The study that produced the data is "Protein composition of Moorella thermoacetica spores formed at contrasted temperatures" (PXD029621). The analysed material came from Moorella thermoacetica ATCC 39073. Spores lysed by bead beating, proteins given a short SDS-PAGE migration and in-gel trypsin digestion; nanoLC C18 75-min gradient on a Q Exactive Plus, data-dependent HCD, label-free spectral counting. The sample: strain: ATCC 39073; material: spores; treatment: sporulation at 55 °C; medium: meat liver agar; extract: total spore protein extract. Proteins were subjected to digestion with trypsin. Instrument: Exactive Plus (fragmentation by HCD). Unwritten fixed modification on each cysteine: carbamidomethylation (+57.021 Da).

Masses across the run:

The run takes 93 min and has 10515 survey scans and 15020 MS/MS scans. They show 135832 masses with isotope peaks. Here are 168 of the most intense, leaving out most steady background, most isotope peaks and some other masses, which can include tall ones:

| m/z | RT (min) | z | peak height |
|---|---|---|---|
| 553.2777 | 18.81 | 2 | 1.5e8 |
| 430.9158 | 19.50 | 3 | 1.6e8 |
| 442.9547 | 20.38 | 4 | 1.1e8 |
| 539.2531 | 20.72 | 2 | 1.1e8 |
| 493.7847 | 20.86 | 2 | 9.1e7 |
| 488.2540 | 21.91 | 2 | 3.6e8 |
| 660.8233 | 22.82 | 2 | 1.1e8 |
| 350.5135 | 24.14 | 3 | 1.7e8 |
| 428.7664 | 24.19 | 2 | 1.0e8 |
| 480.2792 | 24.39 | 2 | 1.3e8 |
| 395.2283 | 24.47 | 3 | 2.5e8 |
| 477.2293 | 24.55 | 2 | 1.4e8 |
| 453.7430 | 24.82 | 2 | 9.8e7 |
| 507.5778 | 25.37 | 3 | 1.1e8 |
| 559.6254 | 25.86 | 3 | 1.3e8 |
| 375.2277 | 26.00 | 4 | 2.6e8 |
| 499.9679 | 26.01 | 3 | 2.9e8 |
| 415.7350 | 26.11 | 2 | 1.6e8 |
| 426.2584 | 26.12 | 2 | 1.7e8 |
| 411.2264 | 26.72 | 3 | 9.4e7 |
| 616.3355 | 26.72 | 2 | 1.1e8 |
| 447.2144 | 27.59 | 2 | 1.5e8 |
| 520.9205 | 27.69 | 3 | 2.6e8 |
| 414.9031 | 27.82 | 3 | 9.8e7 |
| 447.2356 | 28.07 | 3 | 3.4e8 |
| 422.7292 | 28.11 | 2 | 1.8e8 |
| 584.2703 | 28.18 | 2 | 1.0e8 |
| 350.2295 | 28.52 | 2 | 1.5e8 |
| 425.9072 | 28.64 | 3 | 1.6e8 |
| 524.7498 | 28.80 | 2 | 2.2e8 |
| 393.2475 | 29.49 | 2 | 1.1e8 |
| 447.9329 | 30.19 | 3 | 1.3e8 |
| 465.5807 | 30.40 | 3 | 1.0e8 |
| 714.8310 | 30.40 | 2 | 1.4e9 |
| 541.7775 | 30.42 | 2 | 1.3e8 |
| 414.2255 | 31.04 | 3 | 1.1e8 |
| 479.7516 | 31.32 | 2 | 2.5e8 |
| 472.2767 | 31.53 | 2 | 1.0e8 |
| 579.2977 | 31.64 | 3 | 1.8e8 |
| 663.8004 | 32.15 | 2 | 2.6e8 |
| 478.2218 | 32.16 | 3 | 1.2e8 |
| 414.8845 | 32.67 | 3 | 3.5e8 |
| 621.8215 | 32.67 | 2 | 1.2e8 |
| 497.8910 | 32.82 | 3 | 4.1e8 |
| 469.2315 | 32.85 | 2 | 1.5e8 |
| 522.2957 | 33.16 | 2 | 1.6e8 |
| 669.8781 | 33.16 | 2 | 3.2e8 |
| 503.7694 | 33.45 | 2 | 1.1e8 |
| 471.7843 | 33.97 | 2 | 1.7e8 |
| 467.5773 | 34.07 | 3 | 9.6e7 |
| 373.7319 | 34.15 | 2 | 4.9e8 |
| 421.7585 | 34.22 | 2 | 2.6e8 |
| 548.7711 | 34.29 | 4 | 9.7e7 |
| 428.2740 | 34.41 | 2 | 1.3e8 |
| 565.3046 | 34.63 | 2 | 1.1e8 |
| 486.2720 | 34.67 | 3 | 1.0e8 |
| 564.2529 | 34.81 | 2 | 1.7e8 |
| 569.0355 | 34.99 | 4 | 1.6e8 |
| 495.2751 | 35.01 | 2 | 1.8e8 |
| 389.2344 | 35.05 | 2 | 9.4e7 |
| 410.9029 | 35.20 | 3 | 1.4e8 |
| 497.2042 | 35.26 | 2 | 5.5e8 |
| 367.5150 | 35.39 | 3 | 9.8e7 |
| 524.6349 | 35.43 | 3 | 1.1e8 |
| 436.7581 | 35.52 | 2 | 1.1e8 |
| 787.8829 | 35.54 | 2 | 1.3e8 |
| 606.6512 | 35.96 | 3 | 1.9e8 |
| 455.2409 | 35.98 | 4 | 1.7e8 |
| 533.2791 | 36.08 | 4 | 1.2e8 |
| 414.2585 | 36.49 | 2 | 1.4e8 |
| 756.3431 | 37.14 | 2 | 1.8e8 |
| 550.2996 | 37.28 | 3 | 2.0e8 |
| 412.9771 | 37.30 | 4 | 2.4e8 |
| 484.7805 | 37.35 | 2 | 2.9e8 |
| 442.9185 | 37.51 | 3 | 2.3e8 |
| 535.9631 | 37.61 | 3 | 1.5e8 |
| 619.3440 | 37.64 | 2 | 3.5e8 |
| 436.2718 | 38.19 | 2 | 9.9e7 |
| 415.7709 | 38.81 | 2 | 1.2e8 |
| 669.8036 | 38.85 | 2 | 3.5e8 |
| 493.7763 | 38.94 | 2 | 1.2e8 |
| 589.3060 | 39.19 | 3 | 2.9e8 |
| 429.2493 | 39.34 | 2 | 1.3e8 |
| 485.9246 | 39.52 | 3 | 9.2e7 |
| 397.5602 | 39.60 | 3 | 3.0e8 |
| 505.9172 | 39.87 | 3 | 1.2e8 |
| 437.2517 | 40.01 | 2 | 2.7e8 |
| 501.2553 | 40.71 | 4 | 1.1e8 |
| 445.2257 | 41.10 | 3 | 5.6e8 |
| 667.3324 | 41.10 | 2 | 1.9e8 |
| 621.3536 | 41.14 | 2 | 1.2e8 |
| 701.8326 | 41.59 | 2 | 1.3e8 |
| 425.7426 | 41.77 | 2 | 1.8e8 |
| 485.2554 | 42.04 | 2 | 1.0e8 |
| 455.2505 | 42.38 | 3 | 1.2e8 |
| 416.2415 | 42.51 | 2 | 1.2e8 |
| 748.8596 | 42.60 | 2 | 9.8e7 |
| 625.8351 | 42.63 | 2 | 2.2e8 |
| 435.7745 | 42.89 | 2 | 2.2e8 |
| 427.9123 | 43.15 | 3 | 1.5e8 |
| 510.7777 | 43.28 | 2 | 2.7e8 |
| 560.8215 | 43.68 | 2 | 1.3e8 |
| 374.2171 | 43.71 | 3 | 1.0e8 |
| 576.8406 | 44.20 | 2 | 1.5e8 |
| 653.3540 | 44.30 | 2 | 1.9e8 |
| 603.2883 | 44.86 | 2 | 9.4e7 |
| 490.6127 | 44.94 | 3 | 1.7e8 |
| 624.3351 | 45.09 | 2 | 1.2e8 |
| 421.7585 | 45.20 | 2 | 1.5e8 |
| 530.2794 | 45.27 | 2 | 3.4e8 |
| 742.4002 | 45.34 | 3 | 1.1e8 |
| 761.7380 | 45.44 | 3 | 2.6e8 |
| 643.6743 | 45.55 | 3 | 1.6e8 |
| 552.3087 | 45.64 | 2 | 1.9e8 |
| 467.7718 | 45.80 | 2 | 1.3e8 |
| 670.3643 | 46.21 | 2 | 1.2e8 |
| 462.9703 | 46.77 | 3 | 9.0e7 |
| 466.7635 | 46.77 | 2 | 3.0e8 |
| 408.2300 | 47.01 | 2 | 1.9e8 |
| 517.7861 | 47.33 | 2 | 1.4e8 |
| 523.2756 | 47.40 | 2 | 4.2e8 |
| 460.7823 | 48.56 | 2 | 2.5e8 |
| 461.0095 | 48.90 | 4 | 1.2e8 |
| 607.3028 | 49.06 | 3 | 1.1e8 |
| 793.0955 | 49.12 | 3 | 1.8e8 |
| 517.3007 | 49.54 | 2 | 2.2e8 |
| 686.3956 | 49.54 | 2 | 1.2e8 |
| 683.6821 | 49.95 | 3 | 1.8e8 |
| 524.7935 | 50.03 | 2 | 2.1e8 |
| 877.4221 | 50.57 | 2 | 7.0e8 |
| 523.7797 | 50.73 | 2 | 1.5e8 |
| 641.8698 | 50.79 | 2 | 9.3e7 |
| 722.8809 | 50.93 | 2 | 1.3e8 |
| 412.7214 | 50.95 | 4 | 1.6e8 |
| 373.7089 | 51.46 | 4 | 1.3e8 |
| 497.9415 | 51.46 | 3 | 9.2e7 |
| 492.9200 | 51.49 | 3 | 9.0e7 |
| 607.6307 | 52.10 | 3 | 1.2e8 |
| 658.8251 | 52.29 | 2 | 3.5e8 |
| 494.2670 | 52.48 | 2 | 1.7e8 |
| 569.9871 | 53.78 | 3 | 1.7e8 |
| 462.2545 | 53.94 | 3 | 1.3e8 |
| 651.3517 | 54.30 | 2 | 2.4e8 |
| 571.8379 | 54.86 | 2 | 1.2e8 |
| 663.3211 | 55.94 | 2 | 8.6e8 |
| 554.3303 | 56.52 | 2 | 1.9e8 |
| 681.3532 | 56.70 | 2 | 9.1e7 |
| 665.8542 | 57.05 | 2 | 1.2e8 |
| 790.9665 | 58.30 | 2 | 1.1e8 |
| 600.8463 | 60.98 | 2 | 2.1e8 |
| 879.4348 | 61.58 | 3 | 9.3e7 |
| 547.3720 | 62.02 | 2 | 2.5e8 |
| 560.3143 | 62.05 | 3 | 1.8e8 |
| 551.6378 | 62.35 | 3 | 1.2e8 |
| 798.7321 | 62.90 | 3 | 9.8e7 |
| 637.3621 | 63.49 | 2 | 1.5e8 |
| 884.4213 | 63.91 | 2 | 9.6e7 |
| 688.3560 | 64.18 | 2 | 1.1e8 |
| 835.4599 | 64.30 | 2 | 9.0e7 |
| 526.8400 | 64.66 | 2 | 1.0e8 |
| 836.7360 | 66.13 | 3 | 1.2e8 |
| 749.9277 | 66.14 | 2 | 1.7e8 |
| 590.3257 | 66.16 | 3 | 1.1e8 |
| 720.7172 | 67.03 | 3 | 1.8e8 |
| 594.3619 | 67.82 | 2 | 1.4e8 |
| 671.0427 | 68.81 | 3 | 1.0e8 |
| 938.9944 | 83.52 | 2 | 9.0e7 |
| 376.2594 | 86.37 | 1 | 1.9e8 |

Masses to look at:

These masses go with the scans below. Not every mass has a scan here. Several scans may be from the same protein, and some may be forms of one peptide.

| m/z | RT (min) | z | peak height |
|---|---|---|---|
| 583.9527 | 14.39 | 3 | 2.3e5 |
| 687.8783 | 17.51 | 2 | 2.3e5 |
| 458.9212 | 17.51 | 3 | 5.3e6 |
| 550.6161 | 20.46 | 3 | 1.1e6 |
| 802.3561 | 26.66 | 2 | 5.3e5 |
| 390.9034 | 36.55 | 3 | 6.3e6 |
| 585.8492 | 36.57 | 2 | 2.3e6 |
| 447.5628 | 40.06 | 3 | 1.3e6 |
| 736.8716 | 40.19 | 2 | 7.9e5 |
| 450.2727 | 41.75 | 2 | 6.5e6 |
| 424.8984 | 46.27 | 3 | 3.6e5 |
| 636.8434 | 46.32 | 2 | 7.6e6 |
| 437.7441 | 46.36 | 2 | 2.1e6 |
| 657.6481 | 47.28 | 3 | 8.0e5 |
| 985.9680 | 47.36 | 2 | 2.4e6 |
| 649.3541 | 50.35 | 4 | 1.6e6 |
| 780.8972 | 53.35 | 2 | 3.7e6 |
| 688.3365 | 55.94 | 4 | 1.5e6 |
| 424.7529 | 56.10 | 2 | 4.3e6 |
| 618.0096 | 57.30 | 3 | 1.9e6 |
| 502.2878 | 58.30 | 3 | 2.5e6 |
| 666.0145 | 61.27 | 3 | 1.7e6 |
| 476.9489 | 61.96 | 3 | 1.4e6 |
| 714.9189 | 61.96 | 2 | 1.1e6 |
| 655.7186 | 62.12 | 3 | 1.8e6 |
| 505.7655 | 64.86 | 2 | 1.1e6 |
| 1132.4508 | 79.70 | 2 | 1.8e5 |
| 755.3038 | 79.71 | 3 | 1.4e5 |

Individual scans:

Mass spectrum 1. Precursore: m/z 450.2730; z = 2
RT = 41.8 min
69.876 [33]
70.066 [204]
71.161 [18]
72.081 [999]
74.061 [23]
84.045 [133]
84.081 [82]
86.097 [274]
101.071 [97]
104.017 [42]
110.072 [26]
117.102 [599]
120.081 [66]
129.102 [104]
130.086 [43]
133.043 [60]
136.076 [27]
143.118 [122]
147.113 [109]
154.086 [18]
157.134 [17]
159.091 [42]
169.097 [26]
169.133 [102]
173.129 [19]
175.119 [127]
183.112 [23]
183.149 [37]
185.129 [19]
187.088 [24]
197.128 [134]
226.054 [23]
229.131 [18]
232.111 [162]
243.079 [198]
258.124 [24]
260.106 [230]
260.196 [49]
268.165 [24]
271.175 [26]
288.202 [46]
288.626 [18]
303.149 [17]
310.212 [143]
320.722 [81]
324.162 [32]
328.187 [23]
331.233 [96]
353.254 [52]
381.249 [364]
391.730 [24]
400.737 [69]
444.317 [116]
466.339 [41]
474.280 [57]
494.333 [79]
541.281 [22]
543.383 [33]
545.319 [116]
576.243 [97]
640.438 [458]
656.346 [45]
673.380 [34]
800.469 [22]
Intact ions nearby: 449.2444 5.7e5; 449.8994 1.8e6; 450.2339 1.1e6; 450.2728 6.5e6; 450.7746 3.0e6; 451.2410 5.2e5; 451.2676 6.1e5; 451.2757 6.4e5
Rank 1: VCPVLAIK
Confidence: confident
Annotation:
72.081 → imm V
640.438 → y6+
381.249 → int. PVLA
86.097 → imm L/I
260.106 → b2+
70.066 → imm P
232.111 → a2+
310.212 → int. PVL
197.128 → int. PV
444.317 → y4+
147.113 → y1+
129.102 → y1-H2O+
169.133 → int. PV-CO
331.233 → y3+
84.081 → imm K-NH3
320.722 → y6++
494.333 → int. PVLAI
400.737 → y7++
133.043 → imm C(cam)
260.196 → y2+
130.086 → y1-NH3+
543.383 → y5+
800.469 → y7+
185.129 → int. LA
157.134 → int. LA-CO

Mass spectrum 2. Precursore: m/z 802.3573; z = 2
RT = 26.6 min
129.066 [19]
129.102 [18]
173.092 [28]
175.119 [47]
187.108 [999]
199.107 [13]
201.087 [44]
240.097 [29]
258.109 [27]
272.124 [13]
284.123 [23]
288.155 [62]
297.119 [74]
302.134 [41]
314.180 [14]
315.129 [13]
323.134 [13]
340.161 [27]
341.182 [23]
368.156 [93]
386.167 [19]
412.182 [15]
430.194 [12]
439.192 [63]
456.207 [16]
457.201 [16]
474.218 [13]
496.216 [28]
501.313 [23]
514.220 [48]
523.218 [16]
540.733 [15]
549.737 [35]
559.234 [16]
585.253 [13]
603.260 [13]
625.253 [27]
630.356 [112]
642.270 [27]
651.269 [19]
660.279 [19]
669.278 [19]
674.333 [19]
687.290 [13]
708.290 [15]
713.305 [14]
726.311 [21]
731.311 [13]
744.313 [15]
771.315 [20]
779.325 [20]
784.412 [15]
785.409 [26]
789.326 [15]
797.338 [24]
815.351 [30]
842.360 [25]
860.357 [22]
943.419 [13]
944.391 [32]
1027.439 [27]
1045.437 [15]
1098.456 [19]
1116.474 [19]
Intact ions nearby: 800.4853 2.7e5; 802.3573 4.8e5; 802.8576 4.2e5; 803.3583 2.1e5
Rank 1: EQGAAGETAETAEATPA
Confidence: confident
Annotation:
187.108 → y2+
368.156 → b4-H2O+
297.119 → b3-H2O+
439.192 → b5-H2O+
288.155 → y3+
514.220 → b6+
201.087 → int. AE
302.134 → int. ETA
944.391 → b10+
815.351 → b9+
240.097 → b2-H2O+
496.216 → b6-H2O+
173.092 → int. TA
625.253 → b7-H2O+
258.109 → b2+
1027.439 → b11-H2O+
797.338 → b9-H2O+
284.123 → int. ETA-H2O
341.182 → y4-H2O+
726.311 → b8-H2O+
129.066 → int. GA
1098.456 → b12-H2O+
1116.474 → b12+
386.167 → b4+
457.201 → b5+
744.313 → b8+
1045.437 → b11+
199.107 → int. TP
315.129 → b3+
272.124 → int. AEA

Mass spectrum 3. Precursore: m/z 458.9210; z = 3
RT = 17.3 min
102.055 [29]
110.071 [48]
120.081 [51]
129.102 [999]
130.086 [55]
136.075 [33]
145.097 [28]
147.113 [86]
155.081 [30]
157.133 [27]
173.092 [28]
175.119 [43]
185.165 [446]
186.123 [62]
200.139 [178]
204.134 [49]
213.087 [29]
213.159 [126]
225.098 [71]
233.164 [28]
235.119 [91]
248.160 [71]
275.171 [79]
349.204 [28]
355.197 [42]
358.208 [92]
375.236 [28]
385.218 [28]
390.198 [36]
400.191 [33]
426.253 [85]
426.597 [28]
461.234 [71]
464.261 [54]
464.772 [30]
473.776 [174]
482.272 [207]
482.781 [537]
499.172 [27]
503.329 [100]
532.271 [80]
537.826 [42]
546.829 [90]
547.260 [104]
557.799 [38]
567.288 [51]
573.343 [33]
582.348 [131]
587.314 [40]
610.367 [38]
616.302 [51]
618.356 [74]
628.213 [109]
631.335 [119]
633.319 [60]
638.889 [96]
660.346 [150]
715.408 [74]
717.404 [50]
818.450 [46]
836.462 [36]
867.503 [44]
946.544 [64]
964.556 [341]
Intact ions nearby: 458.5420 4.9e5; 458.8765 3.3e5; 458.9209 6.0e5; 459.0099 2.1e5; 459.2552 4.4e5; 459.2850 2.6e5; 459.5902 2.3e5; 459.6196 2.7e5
Rank 1: IFRQDPDTVRK
Confidence: probable
Annotation:
129.102 → y1-H2O+
660.346 → b5+
631.335 → y10++
503.329 → y4+
358.208 → y6++
147.113 → y1+
618.356 → y5+
715.408 → y6+
130.086 → y1-NH3+
120.081 → imm F
557.799 → y9++
349.204 → y6-H2O++
233.164 → a2+
Further peaks fit a co-eluting peptide: SHGCGELTAADAGK, 3+, precursor 458.54. Ions: y2+ 204.134, b2+ 225.098, y3+ 275.171, y4+ 390.198, y5+ 461.234, b5+ 499.172, y6+ 532.271, b6+ 628.213, y7+ 633.319

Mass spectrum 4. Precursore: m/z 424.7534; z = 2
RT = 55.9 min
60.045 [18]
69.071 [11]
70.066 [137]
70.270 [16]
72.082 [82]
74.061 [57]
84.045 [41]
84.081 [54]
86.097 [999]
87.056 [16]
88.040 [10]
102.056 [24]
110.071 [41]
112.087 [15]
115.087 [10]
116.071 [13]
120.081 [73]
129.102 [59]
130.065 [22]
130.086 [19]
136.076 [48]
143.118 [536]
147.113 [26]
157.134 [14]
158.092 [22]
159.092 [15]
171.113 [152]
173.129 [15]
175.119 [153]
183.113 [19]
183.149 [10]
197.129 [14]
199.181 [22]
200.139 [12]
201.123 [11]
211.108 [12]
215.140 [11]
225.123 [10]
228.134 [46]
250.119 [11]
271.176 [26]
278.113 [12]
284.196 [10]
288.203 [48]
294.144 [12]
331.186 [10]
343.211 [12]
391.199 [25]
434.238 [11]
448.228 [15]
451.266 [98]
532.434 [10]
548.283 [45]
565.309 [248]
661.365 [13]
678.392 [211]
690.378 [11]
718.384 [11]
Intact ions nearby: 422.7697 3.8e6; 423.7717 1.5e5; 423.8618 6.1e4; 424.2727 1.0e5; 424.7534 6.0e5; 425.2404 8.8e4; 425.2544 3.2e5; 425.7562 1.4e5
Rank 1: LGLGGYIR
Confidence: unlikely
Lower-ranked matches: GLLNYLR (unlikely)
Annotation (first sequence):
86.097 → imm L/I
143.118 → a2+
565.309 → y5+
678.392 → y6+
175.119 → y1+
171.113 → b2+
451.266 → y3+
136.076 → imm Y
288.203 → y2+
228.134 → int. GLG
548.283 → y5-NH3+
271.176 → y2-NH3+
391.199 → int. LGGY
158.092 → y1-NH3+
112.087 → imm R-NH3
661.365 → y6-NH3+
278.113 → int. GGY
718.384 → y7-NH3+
434.238 → y3-NH3+
284.196 → b3+
331.186 → y6-NH3++

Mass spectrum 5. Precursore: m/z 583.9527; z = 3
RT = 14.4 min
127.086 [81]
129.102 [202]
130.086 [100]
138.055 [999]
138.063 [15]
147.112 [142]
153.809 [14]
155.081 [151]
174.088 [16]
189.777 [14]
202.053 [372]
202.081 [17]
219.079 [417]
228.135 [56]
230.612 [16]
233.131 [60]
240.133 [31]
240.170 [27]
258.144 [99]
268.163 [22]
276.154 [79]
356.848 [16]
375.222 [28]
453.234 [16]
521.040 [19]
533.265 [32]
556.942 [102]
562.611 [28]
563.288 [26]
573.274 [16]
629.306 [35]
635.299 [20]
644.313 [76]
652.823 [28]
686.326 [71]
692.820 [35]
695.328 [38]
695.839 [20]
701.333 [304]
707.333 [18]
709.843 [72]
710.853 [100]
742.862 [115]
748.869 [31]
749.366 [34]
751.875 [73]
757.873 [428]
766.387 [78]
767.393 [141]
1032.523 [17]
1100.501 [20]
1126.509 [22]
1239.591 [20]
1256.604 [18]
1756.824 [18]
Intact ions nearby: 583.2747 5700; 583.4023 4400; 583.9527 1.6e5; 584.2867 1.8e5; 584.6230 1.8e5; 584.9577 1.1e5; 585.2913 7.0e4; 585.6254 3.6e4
Rank 1: none found

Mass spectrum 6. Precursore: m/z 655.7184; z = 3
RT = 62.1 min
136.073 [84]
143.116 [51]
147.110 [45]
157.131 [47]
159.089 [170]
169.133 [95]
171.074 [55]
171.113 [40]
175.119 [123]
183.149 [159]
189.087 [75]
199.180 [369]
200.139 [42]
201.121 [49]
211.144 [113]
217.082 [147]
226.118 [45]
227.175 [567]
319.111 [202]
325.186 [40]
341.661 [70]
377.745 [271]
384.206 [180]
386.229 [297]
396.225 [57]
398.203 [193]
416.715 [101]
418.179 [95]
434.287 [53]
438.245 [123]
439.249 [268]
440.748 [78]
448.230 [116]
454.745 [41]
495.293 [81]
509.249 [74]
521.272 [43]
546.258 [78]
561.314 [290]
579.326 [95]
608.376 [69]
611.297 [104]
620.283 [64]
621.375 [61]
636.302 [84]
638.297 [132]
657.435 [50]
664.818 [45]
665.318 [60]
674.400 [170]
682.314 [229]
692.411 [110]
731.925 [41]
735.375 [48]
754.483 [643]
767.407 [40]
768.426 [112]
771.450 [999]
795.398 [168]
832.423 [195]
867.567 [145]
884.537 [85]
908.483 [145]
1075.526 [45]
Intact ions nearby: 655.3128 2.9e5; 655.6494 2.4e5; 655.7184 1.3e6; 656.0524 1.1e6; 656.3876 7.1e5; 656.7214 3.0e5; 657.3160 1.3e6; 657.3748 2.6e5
Rank 1: none found

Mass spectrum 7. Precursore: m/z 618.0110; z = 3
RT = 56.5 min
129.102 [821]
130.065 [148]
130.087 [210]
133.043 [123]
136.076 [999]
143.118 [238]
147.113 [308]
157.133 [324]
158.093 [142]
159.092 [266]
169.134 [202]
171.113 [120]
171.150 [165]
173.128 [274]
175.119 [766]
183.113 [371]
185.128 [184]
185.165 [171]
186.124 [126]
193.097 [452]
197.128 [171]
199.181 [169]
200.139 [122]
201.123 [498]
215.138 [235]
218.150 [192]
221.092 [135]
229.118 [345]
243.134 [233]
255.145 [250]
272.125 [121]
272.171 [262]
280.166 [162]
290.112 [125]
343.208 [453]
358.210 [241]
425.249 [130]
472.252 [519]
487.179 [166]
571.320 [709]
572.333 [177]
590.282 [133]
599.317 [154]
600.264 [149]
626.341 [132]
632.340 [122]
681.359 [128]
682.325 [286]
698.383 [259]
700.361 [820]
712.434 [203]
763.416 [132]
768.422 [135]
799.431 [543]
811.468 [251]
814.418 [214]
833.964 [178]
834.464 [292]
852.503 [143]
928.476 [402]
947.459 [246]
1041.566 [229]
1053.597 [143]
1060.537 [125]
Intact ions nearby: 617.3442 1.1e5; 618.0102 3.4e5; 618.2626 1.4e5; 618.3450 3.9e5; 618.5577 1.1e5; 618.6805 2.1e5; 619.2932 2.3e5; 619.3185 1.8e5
Rank 1: LDKNQVLLEVEVEAPR
Confidence: confident
Annotation:
700.361 → y6+
175.119 → y1+
571.320 → y5+
799.431 → y7+
472.252 → y4+
201.123 → a2+
343.208 → y3+
928.476 → y8+
229.118 → b2+
272.171 → y2+
698.383 → b6+
811.468 → b7+
255.145 → y2-NH3+
215.138 → int. LE-CO
243.134 → int. LE
1041.566 → y9+
599.317 → b5+
1053.597 → b9+
158.093 → y1-NH3+
681.359 → b6-NH3+

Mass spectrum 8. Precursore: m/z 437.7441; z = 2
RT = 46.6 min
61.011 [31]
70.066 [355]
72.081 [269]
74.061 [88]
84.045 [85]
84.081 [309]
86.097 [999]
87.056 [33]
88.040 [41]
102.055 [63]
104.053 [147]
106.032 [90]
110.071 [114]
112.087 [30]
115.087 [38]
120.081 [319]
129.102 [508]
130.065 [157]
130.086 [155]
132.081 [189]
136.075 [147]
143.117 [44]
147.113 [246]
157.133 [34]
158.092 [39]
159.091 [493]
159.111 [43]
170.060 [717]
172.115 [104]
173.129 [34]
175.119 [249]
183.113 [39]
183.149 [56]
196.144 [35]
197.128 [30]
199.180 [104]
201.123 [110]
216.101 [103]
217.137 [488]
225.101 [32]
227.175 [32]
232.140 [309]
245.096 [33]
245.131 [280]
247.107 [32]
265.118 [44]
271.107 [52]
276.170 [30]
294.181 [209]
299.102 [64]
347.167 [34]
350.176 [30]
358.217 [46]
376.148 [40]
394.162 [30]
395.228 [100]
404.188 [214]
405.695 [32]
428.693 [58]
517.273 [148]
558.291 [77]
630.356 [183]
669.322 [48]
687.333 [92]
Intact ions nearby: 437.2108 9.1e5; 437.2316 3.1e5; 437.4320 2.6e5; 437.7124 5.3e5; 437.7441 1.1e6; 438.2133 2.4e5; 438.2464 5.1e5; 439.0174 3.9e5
Rank 1: MILDNLR
Confidence: probable
Annotation:
86.097 → imm L/I
217.137 → a2+
245.131 → b2+
175.119 → y1+
630.356 → y5+
517.273 → y4+
104.053 → imm M
358.217 → b3+
88.040 → imm D
158.092 → y1-NH3+
87.056 → imm N
112.087 → imm R-NH3

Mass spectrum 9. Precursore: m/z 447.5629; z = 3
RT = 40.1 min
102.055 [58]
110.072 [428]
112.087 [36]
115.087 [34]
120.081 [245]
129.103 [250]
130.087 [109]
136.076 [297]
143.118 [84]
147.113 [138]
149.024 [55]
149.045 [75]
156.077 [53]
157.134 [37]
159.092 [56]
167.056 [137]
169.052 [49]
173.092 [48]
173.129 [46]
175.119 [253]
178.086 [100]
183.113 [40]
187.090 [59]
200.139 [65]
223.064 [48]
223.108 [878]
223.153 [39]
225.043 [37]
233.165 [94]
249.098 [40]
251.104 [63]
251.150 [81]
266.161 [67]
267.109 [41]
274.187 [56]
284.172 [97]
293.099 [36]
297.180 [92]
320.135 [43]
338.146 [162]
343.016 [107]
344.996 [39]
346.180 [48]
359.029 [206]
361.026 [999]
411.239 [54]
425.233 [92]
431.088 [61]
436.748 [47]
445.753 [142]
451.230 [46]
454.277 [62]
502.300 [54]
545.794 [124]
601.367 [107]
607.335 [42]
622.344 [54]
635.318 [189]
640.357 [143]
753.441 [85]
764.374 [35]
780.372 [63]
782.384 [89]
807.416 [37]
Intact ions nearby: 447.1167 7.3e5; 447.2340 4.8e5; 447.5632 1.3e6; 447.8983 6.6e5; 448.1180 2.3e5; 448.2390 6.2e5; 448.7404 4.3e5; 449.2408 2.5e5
Rank 1: SYAEHLWGLHK
Confidence: confident
Annotation:
223.108 → a2+
110.072 → imm H
136.076 → imm Y
129.103 → y1-H2O+
338.146 → int. AEH
640.357 → y5+
445.753 → y7++
147.113 → y1+
545.794 → y9++
130.087 → y1-NH3+
284.172 → y2+
753.441 → y6+
266.161 → y2-H2O+
251.104 → b2+
454.277 → y4+
102.055 → imm E
159.092 → imm W
451.230 → int. AEHL
320.135 → int. AEH-H2O

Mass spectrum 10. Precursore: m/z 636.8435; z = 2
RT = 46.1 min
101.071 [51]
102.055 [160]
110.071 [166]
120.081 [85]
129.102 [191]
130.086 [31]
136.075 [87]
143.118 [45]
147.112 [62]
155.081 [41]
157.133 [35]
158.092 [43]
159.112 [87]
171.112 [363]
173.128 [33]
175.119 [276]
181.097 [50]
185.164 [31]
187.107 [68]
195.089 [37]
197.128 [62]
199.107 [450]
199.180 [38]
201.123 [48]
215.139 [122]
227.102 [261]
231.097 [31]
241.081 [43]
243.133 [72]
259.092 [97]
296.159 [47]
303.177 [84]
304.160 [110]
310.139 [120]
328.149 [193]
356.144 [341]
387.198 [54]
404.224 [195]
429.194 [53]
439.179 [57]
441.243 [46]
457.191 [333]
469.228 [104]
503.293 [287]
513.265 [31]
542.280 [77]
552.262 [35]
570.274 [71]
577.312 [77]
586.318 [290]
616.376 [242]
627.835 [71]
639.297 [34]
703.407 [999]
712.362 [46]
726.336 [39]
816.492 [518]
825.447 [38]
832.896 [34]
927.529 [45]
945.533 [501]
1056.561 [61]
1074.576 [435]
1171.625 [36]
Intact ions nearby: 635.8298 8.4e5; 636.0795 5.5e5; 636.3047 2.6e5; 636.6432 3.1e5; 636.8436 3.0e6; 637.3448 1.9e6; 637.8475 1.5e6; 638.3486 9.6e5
Rank 1: TPEEISLVTGAR
Confidence: confident
Annotation:
703.407 → y7+
816.492 → y8+
945.533 → y9+
199.107 → b2+
1074.576 → y10+
171.112 → a2+
356.144 → int. PEE
457.191 → b4+
586.318 → y11++
503.293 → y5+
175.119 → y1+
227.102 → int. PE
616.376 → y6+
404.224 → y4+
328.149 → b3+
102.055 → imm E
215.139 → int. EI-CO
310.139 → b3-H2O+
469.228 → int. PEEI
259.092 → int. EE
303.177 → y3+
577.312 → y11-H2O++
542.280 → a5+
243.133 → int. EI
627.835 → p-H2O++
570.274 → b5+
1056.561 → y10-H2O+
439.179 → b4-H2O+
387.198 → y4-NH3+
429.194 → a4+
181.097 → b2-H2O+
201.123 → int. IS
927.529 → y9-H2O+
158.092 → y1-NH3+
241.081 → int. EE-H2O
1171.625 → y11+
552.262 → b5-H2O+
639.297 → b6-H2O+
173.128 → int. IS-CO
231.097 → int. EE-CO

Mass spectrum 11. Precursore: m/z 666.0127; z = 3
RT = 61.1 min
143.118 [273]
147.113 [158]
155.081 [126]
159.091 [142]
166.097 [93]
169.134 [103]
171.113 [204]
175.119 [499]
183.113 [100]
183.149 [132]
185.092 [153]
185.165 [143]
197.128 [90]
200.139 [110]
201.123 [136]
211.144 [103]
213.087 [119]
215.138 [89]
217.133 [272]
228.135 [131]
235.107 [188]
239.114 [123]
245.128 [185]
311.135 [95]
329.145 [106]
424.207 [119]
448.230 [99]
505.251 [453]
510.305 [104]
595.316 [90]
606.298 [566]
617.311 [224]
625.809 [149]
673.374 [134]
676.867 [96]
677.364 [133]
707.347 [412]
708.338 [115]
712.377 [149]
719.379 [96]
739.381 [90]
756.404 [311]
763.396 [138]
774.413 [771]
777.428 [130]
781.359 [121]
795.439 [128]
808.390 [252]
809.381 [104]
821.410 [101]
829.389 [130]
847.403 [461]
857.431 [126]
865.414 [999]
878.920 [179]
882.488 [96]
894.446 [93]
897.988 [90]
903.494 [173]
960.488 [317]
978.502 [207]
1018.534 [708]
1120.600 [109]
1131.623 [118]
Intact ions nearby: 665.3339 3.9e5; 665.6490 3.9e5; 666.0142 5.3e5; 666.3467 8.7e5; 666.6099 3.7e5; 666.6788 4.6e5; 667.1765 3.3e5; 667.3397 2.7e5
Rank 1: KGPNLYTPFLGTTTGSWR
Confidence: confident
Annotation:
865.414 → y8+
774.413 → b7+
1018.534 → b9+
606.298 → y5+
175.119 → y1+
847.403 → y8-H2O+
505.251 → y4+
707.347 → y6+
960.488 → y9-H2O+
756.404 → b7-H2O+
143.118 → int. LG-CO
217.133 → int. PF-CO
808.390 → y7+
978.502 → y9+
171.113 → int. LG
245.128 → int. PF
159.091 → imm W
228.135 → int. NL
155.081 → int. GP
857.431 → y15++
424.207 → y8-H2O++
1131.623 → b10+
200.139 → int. NL-CO
510.305 → b5+
448.230 → y3+

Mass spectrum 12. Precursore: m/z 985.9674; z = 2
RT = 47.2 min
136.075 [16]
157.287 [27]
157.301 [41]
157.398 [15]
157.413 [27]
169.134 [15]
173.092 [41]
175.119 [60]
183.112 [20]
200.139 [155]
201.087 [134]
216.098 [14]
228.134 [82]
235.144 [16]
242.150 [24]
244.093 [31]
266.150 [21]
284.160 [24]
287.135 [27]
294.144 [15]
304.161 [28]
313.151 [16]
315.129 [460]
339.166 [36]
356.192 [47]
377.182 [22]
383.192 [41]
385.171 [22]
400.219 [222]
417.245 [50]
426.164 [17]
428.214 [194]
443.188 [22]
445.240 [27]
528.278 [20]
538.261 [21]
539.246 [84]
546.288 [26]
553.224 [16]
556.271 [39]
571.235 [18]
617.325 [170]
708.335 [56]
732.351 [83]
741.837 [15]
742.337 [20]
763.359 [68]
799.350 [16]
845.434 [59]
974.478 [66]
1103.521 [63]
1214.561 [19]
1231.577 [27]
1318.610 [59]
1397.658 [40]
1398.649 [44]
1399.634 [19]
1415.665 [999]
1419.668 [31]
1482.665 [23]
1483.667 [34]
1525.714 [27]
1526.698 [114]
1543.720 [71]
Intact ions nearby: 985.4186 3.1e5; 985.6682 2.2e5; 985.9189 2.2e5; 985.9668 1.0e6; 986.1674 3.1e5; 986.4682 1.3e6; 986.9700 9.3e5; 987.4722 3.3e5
Rank 1: AENIQPSQEEIDAEIER
Confidence: confident
Annotation:
1415.665 → y12+
315.129 → b3+
400.219 → y3-NH3+
428.214 → b4+
617.325 → y5+
200.139 → int. NI-CO
201.087 → b2+
1526.698 → y13-NH3+
539.246 → b5-NH3+
732.351 → y6+
228.134 → int. NI
1543.720 → y13+
763.359 → y13-H2O++
974.478 → y8+
1103.521 → y9+
175.119 → y1+
1318.610 → y11+
845.434 → y7+
708.335 → y12++
417.245 → y3+
356.192 → int. NIQ
1398.649 → y12-NH3+
173.092 → a2+
1397.658 → y12-H2O+
556.271 → b5+
244.093 → int. EN
304.161 → y2+
1525.714 → y13-H2O+
1231.577 → y10+
287.135 → a3+
546.288 → y4+
242.150 → int. IQ
538.261 → b5-H2O+
528.278 → y4-H2O+
1214.561 → y10-NH3+
571.235 → int. PSQEE
313.151 → int. QPS
216.098 → int. SQ

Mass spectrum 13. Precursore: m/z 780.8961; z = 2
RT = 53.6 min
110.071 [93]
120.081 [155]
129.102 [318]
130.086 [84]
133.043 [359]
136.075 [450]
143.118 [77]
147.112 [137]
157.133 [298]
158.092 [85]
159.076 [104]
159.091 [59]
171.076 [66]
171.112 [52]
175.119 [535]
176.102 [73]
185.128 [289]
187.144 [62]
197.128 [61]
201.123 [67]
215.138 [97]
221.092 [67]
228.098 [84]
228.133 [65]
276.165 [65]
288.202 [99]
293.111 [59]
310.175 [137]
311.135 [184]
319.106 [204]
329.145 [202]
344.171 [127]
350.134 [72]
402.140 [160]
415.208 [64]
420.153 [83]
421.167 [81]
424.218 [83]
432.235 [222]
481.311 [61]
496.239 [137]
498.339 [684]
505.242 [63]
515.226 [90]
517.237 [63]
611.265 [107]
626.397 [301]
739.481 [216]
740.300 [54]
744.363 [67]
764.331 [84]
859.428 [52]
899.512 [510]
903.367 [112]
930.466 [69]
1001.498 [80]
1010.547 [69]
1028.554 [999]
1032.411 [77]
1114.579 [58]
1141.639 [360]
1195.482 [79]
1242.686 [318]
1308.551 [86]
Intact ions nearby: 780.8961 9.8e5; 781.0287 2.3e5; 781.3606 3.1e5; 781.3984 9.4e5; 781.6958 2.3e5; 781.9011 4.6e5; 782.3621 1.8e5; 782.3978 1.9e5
Rank 1: TGCTIECIQPILR
Confidence: confident
Annotation:
1028.554 → y8+
498.339 → y4+
175.119 → y1+
899.512 → y7+
1141.639 → y9+
133.043 → imm C(cam)
1242.686 → y10+
626.397 → y5+
739.481 → y6+
319.106 → b3+
402.140 → b4-H2O+
159.076 → b2+
288.202 → y2+
215.138 → int. TI
515.226 → b5-H2O+
158.092 → y1-NH3+
420.153 → b4+
1010.547 → y8-H2O+
187.144 → int. TI-CO
197.128 → int. TI-H2O
481.311 → y4-NH3+

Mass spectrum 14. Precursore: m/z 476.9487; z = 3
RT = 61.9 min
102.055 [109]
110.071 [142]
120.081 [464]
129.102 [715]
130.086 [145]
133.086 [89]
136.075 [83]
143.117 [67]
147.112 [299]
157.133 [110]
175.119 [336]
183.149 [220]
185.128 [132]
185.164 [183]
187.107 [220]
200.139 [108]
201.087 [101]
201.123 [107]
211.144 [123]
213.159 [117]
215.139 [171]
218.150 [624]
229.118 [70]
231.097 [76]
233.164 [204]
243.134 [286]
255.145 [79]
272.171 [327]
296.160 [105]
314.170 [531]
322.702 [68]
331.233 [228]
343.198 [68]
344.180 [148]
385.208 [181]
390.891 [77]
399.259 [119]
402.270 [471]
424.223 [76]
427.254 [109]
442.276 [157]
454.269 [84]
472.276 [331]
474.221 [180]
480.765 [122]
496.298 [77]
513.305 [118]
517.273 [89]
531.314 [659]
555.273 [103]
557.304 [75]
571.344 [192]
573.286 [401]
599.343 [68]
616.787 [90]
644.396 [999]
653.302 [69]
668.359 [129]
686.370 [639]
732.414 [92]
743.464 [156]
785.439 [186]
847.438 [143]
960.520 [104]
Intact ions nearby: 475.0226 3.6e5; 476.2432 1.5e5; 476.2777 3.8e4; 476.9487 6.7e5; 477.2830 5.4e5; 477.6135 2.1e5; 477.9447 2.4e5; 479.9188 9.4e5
Rank 1: DVKTELVLEAIAK
Confidence: confident
Annotation:
644.396 → y6+
129.102 → y1-H2O+
531.314 → y5+
686.370 → b6+
218.150 → y2+
314.170 → int. LEA
402.270 → y4+
573.286 → b5+
472.276 → int. KTEL
147.112 → y1+
243.134 → int. EL
331.233 → y3+
187.107 → a2+
785.439 → b7+
185.164 → int. LV-CO
385.208 → int. EAIA
215.139 → int. EL-CO
743.464 → y7+
344.180 → int. TEL
130.086 → y1-NH3+
185.128 → int. AI
668.359 → b6-H2O+
513.305 → y5-H2O+
213.159 → int. LV
157.133 → int. AI-CO
427.254 → int. LEAI
102.055 → imm E
200.139 → y2-H2O+
201.123 → y2-NH3+
296.160 → int. LEA-H2O
555.273 → b5-H2O+
201.087 → int. EA
231.097 → int. TE
322.702 → y6++
343.198 → b3+

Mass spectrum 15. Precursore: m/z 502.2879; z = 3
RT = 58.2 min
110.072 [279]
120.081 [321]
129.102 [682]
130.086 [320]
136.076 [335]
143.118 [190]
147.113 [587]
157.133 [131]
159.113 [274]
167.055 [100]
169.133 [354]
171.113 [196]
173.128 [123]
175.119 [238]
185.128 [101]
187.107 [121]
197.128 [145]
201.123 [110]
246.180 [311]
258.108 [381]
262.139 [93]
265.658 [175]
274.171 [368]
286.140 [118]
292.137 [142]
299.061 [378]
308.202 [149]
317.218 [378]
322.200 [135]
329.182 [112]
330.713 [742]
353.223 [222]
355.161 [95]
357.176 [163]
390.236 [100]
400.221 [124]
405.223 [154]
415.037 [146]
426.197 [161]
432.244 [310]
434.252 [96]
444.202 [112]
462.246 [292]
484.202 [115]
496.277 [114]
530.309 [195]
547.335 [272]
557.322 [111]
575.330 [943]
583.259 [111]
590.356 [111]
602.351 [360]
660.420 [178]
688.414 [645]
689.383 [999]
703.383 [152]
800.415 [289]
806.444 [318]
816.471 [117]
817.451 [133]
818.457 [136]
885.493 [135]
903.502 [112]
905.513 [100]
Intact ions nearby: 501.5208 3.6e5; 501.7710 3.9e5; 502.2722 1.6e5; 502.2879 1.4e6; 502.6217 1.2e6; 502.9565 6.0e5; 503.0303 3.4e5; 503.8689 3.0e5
Rank 1: LGPHGLLQSVADAVK
Confidence: confident
Annotation:
689.383 → y7+
575.330 → b6+
129.102 → y1-H2O+
688.414 → b7+
147.113 → y1+
258.108 → int. ADA
317.218 → y3+
602.351 → y6+
130.086 → y1-NH3+
246.180 → y2+
432.244 → y4+
462.246 → b5+
800.415 → y8-NH3+
110.072 → imm H
159.113 → y3++
547.335 → a6+
171.113 → b2+
143.118 → a2+
660.420 → a7+
357.176 → int. VADA
405.223 → b4+
885.493 → b9-H2O+
187.107 → int. SV
286.140 → int. VAD
816.471 → b8+
903.502 → b9+
329.182 → int. LQS
557.322 → b6-H2O+
434.252 → a5+

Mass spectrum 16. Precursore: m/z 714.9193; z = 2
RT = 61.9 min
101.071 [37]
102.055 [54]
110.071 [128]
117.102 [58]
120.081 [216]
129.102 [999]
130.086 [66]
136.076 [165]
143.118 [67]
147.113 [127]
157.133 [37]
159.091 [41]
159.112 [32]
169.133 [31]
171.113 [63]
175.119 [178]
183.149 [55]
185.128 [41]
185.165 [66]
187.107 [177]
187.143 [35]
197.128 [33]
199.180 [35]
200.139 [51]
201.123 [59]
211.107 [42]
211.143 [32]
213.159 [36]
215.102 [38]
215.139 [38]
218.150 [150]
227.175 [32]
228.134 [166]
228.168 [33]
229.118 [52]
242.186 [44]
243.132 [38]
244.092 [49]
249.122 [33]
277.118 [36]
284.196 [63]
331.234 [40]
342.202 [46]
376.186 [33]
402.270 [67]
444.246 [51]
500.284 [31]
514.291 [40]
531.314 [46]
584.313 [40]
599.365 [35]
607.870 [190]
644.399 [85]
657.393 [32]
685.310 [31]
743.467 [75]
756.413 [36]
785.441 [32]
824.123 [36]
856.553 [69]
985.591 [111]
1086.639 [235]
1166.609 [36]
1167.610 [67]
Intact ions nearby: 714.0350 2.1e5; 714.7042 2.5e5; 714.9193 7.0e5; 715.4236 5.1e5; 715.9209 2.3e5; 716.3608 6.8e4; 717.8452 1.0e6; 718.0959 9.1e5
Same neutral mass as scan 14, at another charge and at about the same time. Shared peaks include that scan's b7+, y1+, y2+, y3+, y4+, y5+, y6+ and y7+.
Rank 1: DVKTELVLEAIAK
Confidence: confident
Annotation:
129.102 → y1-H2O+
1086.639 → y10+
607.870 → y11++
187.107 → a2+
218.150 → y2+
147.113 → y1+
985.591 → y9+
644.399 → y6+
743.467 → y7+
856.553 → y8+
402.270 → y4+
130.086 → y1-NH3+
201.123 → y2-NH3+
102.055 → imm E
200.139 → y2-H2O+
444.246 → b4+
531.314 → y5+
342.202 → int. ELV
331.234 → y3+
514.291 → b9++
215.102 → b2+
785.441 → b7+

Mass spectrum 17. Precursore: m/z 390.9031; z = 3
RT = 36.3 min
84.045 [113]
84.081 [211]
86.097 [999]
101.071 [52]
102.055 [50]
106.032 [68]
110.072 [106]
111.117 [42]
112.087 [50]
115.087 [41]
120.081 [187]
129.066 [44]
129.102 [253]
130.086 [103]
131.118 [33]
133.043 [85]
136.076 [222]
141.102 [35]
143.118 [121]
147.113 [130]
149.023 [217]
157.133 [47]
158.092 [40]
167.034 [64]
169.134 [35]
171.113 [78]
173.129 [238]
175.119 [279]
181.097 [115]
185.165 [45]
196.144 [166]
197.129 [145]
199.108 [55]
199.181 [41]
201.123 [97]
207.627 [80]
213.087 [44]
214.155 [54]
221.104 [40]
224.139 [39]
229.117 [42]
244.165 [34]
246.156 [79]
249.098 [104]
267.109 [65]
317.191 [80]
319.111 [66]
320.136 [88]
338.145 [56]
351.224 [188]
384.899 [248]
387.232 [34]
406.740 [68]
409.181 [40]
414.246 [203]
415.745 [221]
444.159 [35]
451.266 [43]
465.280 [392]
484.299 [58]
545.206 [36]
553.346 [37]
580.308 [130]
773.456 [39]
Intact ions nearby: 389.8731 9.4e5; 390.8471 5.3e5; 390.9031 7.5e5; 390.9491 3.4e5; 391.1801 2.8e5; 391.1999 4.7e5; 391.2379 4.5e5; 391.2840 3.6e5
Rank 1: QIVESLGLRR
Confidence: probable
Annotation:
86.097 → imm L/I
465.280 → y8++
175.119 → y1+
384.899 → p-H2O+++
415.745 → y7++
351.224 → y6++
84.045 → imm E-H2O
406.740 → y7-H2O++
484.299 → y4-NH3+
214.155 → a2+
101.071 → a1+
102.055 → imm E
112.087 → imm R-NH3
158.092 → y1-NH3+
224.139 → b2-H2O+

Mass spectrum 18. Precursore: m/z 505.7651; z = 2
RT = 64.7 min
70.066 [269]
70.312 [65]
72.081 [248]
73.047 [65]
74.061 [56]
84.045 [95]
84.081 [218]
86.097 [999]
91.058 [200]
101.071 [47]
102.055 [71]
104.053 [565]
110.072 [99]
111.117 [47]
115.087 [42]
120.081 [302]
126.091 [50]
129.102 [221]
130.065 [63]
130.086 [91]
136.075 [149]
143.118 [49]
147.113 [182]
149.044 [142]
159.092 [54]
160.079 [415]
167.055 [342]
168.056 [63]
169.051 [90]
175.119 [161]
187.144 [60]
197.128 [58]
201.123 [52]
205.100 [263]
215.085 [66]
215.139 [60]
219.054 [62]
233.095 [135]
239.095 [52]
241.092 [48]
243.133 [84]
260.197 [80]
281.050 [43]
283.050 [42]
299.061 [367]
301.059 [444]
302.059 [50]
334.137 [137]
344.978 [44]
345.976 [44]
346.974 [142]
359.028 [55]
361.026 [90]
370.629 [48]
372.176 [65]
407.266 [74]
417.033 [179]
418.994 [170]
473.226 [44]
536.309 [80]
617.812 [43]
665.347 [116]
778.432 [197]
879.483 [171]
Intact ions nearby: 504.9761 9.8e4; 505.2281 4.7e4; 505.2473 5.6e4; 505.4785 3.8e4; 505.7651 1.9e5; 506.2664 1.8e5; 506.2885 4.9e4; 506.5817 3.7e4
Rank 1: MTLEEFLK
Confidence: confident
Annotation:
86.097 → imm L/I
104.053 → imm M
120.081 → imm F
205.100 → a2+
129.102 → y1-H2O+
84.081 → imm K-NH3
778.432 → y6+
147.113 → y1+
879.483 → y7+
233.095 → b2+
665.347 → y5+
84.045 → imm E-H2O
130.086 → y1-NH3+
536.309 → y4+
260.197 → y2+
407.266 → y3+
102.055 → imm E
215.085 → b2-H2O+
372.176 → int. LEE
74.061 → imm T
473.226 → int. TLEE

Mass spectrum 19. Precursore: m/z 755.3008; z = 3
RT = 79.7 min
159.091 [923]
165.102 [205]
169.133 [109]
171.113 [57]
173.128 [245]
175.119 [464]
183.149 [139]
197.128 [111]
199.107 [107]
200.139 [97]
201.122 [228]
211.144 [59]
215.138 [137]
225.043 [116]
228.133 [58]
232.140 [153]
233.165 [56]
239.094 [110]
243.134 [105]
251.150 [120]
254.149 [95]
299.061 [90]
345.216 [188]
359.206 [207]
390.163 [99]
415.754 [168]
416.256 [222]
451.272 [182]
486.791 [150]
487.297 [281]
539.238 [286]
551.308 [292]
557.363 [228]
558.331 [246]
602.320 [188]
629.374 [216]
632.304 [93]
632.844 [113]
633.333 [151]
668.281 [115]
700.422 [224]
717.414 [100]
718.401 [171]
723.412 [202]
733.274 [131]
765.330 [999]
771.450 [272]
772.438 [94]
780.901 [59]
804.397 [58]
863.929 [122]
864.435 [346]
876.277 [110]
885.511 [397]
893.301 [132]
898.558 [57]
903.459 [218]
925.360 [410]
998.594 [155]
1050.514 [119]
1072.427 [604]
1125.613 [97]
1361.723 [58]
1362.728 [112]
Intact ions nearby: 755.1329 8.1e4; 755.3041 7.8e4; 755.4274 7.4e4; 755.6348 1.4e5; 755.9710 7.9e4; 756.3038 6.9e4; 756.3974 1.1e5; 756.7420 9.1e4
Rank 1: CNNCLACWLFCPEGCFR
Confidence: confident
Annotation:
765.330 → y6+
159.091 → imm W
1072.427 → y8+
175.119 → y1+
925.360 → y7+
539.238 → y4+
893.301 → b7+
733.274 → b6+
668.281 → y5+
876.277 → b7-NH3+
Further peaks fit a co-eluting peptide: MGIPYEIVPGVSSYAAAAAAIGR, 3+, precursor 755.40. Ions: y2+ 232.140, y5+ 487.297, y6+ 558.331, y7+ 629.374, b7+ 804.397, b8+ 903.459

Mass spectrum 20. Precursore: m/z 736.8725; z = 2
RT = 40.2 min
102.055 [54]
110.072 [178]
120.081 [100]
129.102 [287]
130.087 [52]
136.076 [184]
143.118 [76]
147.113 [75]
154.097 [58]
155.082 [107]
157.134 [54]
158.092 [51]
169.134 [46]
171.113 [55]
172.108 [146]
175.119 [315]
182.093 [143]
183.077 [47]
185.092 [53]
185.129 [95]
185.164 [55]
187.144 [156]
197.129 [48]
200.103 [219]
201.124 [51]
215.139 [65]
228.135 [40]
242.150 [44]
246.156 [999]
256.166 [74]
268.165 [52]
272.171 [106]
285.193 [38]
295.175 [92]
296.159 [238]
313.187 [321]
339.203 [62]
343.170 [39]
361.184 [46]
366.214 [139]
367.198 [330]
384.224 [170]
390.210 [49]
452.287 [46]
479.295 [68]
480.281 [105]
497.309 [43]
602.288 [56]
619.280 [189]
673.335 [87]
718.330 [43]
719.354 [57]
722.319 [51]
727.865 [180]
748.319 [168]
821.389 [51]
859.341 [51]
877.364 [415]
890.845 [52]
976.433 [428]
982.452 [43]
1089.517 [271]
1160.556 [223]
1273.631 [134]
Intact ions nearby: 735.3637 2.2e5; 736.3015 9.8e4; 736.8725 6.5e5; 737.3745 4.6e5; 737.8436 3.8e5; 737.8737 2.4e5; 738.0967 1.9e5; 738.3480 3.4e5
Rank 1: QALALVEEGSNDAR
Confidence: confident
Annotation:
246.156 → y2+
976.433 → y9+
877.364 → y8+
367.198 → b4-NH3+
313.187 → b3+
175.119 → y1+
1089.517 → y10+
296.159 → b3-NH3+
1160.556 → y11+
200.103 → b2+
619.280 → y6+
727.865 → p-H2O++
384.224 → b4+
748.319 → y7+
172.108 → a2+
182.093 → b2-H2O+
366.214 → b4-H2O+
1273.631 → y12+
480.281 → b5-NH3+
185.129 → int. AL
295.175 → b3-H2O+
256.166 → int. ALA
479.295 → b5-H2O+
102.055 → imm E
157.134 → int. AL-CO
158.092 → y1-NH3+
183.077 → b2-NH3+
361.184 → y3+
497.309 → b5+
343.170 → y3-H2O+
285.193 → a3+

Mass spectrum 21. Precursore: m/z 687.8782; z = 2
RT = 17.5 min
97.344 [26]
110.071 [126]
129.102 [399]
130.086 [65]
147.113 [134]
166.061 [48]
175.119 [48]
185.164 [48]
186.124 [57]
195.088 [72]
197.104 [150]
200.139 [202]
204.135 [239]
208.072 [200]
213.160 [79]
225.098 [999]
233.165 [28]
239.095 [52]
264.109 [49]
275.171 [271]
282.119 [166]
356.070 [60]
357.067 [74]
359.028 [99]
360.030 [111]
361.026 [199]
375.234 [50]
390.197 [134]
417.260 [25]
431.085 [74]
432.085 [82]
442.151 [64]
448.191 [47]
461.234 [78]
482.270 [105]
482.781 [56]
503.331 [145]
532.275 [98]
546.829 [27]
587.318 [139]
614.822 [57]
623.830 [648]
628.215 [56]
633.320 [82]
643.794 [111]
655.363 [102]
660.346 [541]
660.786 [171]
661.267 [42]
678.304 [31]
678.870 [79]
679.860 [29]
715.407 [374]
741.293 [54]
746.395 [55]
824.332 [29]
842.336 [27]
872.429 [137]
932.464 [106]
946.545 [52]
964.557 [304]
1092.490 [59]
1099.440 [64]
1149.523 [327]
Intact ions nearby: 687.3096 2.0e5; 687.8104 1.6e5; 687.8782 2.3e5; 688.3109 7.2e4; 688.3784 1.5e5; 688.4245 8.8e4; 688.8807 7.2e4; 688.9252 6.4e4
Same neutral mass as scan 3, in a different charge state and at about the same time. The peaks in common include scan 3's b5+, y1+, y4+ and y6+.
Rank 1: IFRQDPDTVRK
Confidence: probable
Annotation:
660.346 → b5+
129.102 → y1-H2O+
715.407 → y6+
503.331 → y4+
872.429 → b7+
147.113 → y1+
678.870 → p-H2O++
130.086 → y1-NH3+
614.822 → b10++
233.165 → a2+
417.260 → b3+
Further peaks fit a co-eluting peptide: SHGCGELTAADAGK, 2+, precursor 687.31. Ions: y2+ 204.135, b2+ 225.098, y3+ 275.171, b3+ 282.119, y4+ 390.197, b4+ 442.151, y5+ 461.234, y6+ 532.275, b6+ 628.215, y7+ 633.320, b7+ 741.293, y10+ 932.464, b11+ 1099.440, y12+ 1149.523

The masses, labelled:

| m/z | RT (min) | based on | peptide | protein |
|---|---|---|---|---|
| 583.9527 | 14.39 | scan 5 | unknown | - |
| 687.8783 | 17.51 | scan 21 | IFRQDPDTVRK | tig |
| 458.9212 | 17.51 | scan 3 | IFRQDPDTVRK | tig |
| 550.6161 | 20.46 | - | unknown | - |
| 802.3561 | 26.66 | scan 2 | EQGAAGETAETAEATPA | tig |
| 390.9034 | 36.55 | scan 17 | QIVESLGLRR | rpsO |
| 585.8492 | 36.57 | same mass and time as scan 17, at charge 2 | QIVESLGLRR | rpsO |
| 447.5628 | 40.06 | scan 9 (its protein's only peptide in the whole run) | SYAEHLWGLHK | Transcriptional regulator, AbrB family (Q2RKN3) (rests on one peptide) |
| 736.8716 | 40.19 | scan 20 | QALALVEEGSNDAR | 2-oxoacid:acceptor oxidoreductase, delta subunit, pyruvate/2-ketoisovalerate (Q2RH66) |
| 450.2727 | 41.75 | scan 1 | VCPVLAIK | 4Fe-4S ferredoxin, iron-sulfur binding protein (Q2RHL4) |
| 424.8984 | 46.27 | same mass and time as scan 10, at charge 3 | TPEEISLVTGAR | 4Fe-4S ferredoxin, iron-sulfur binding protein (Q2RHL4) |
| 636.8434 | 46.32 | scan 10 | TPEEISLVTGAR | 4Fe-4S ferredoxin, iron-sulfur binding protein (Q2RHL4) |
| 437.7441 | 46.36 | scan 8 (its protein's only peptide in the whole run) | MILDNLR | Transcriptional regulator, MarR family (Q2RJS6) (rests on one peptide) |
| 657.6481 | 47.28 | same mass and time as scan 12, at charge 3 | AENIQPSQEEIDAEIER | tig |
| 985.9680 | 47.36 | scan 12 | AENIQPSQEEIDAEIER | tig |
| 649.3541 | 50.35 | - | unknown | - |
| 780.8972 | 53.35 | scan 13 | TGCTIECIQPILR | 4Fe-4S ferredoxin, iron-sulfur binding protein (Q2RHL4) |
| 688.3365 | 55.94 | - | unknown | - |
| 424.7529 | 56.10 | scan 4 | LGLGGYIR (only a guess) | - |
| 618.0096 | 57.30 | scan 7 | LDKNQVLLEVEVEAPR | tig |
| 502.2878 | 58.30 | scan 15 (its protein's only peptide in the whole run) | LGPHGLLQSVADAVK | nuoH (rests on one peptide) |
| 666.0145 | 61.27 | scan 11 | KGPNLYTPFLGTTTGSWR | 2-oxoacid:acceptor oxidoreductase, delta subunit, pyruvate/2-ketoisovalerate (Q2RH66) |
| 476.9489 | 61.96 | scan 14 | DVKTELVLEAIAK | tig |
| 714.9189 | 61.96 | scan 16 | DVKTELVLEAIAK | tig |
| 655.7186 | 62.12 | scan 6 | unknown | - |
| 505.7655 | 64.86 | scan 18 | MTLEEFLK | tig |
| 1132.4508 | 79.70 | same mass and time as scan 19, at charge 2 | CNNCLACWLFCPEGCFR | 2-oxoacid:acceptor oxidoreductase, delta subunit, pyruvate/2-ketoisovalerate (Q2RH66) |
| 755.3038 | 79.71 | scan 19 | CNNCLACWLFCPEGCFR | 2-oxoacid:acceptor oxidoreductase, delta subunit, pyruvate/2-ketoisovalerate (Q2RH66) |

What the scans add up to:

- Scans 1, 10 and 13: 3 peptides of 4Fe-4S ferredoxin, iron-sulfur binding protein (Moth_1774, Q2RHL4). These scans cover residues 24-31 and 118-142 of its 205 residues.
- Scans 2, 3, 7, 12, 14, 16, 18 and 21: 6 peptides of Trigger factor (tig, Q2RL32). These scans cover residues 8-23, 328-335, 355-384, 388-398 and 430-446 of its 446 residues.
- Scans 11, 19 and 20: 3 peptides of 2-oxoacid:acceptor oxidoreductase, delta subunit, pyruvate/2-ketoisovalerate (Moth_1923, Q2RH66). These scans cover residues 9-26, 37-53 and 79-92 of its 96 residues.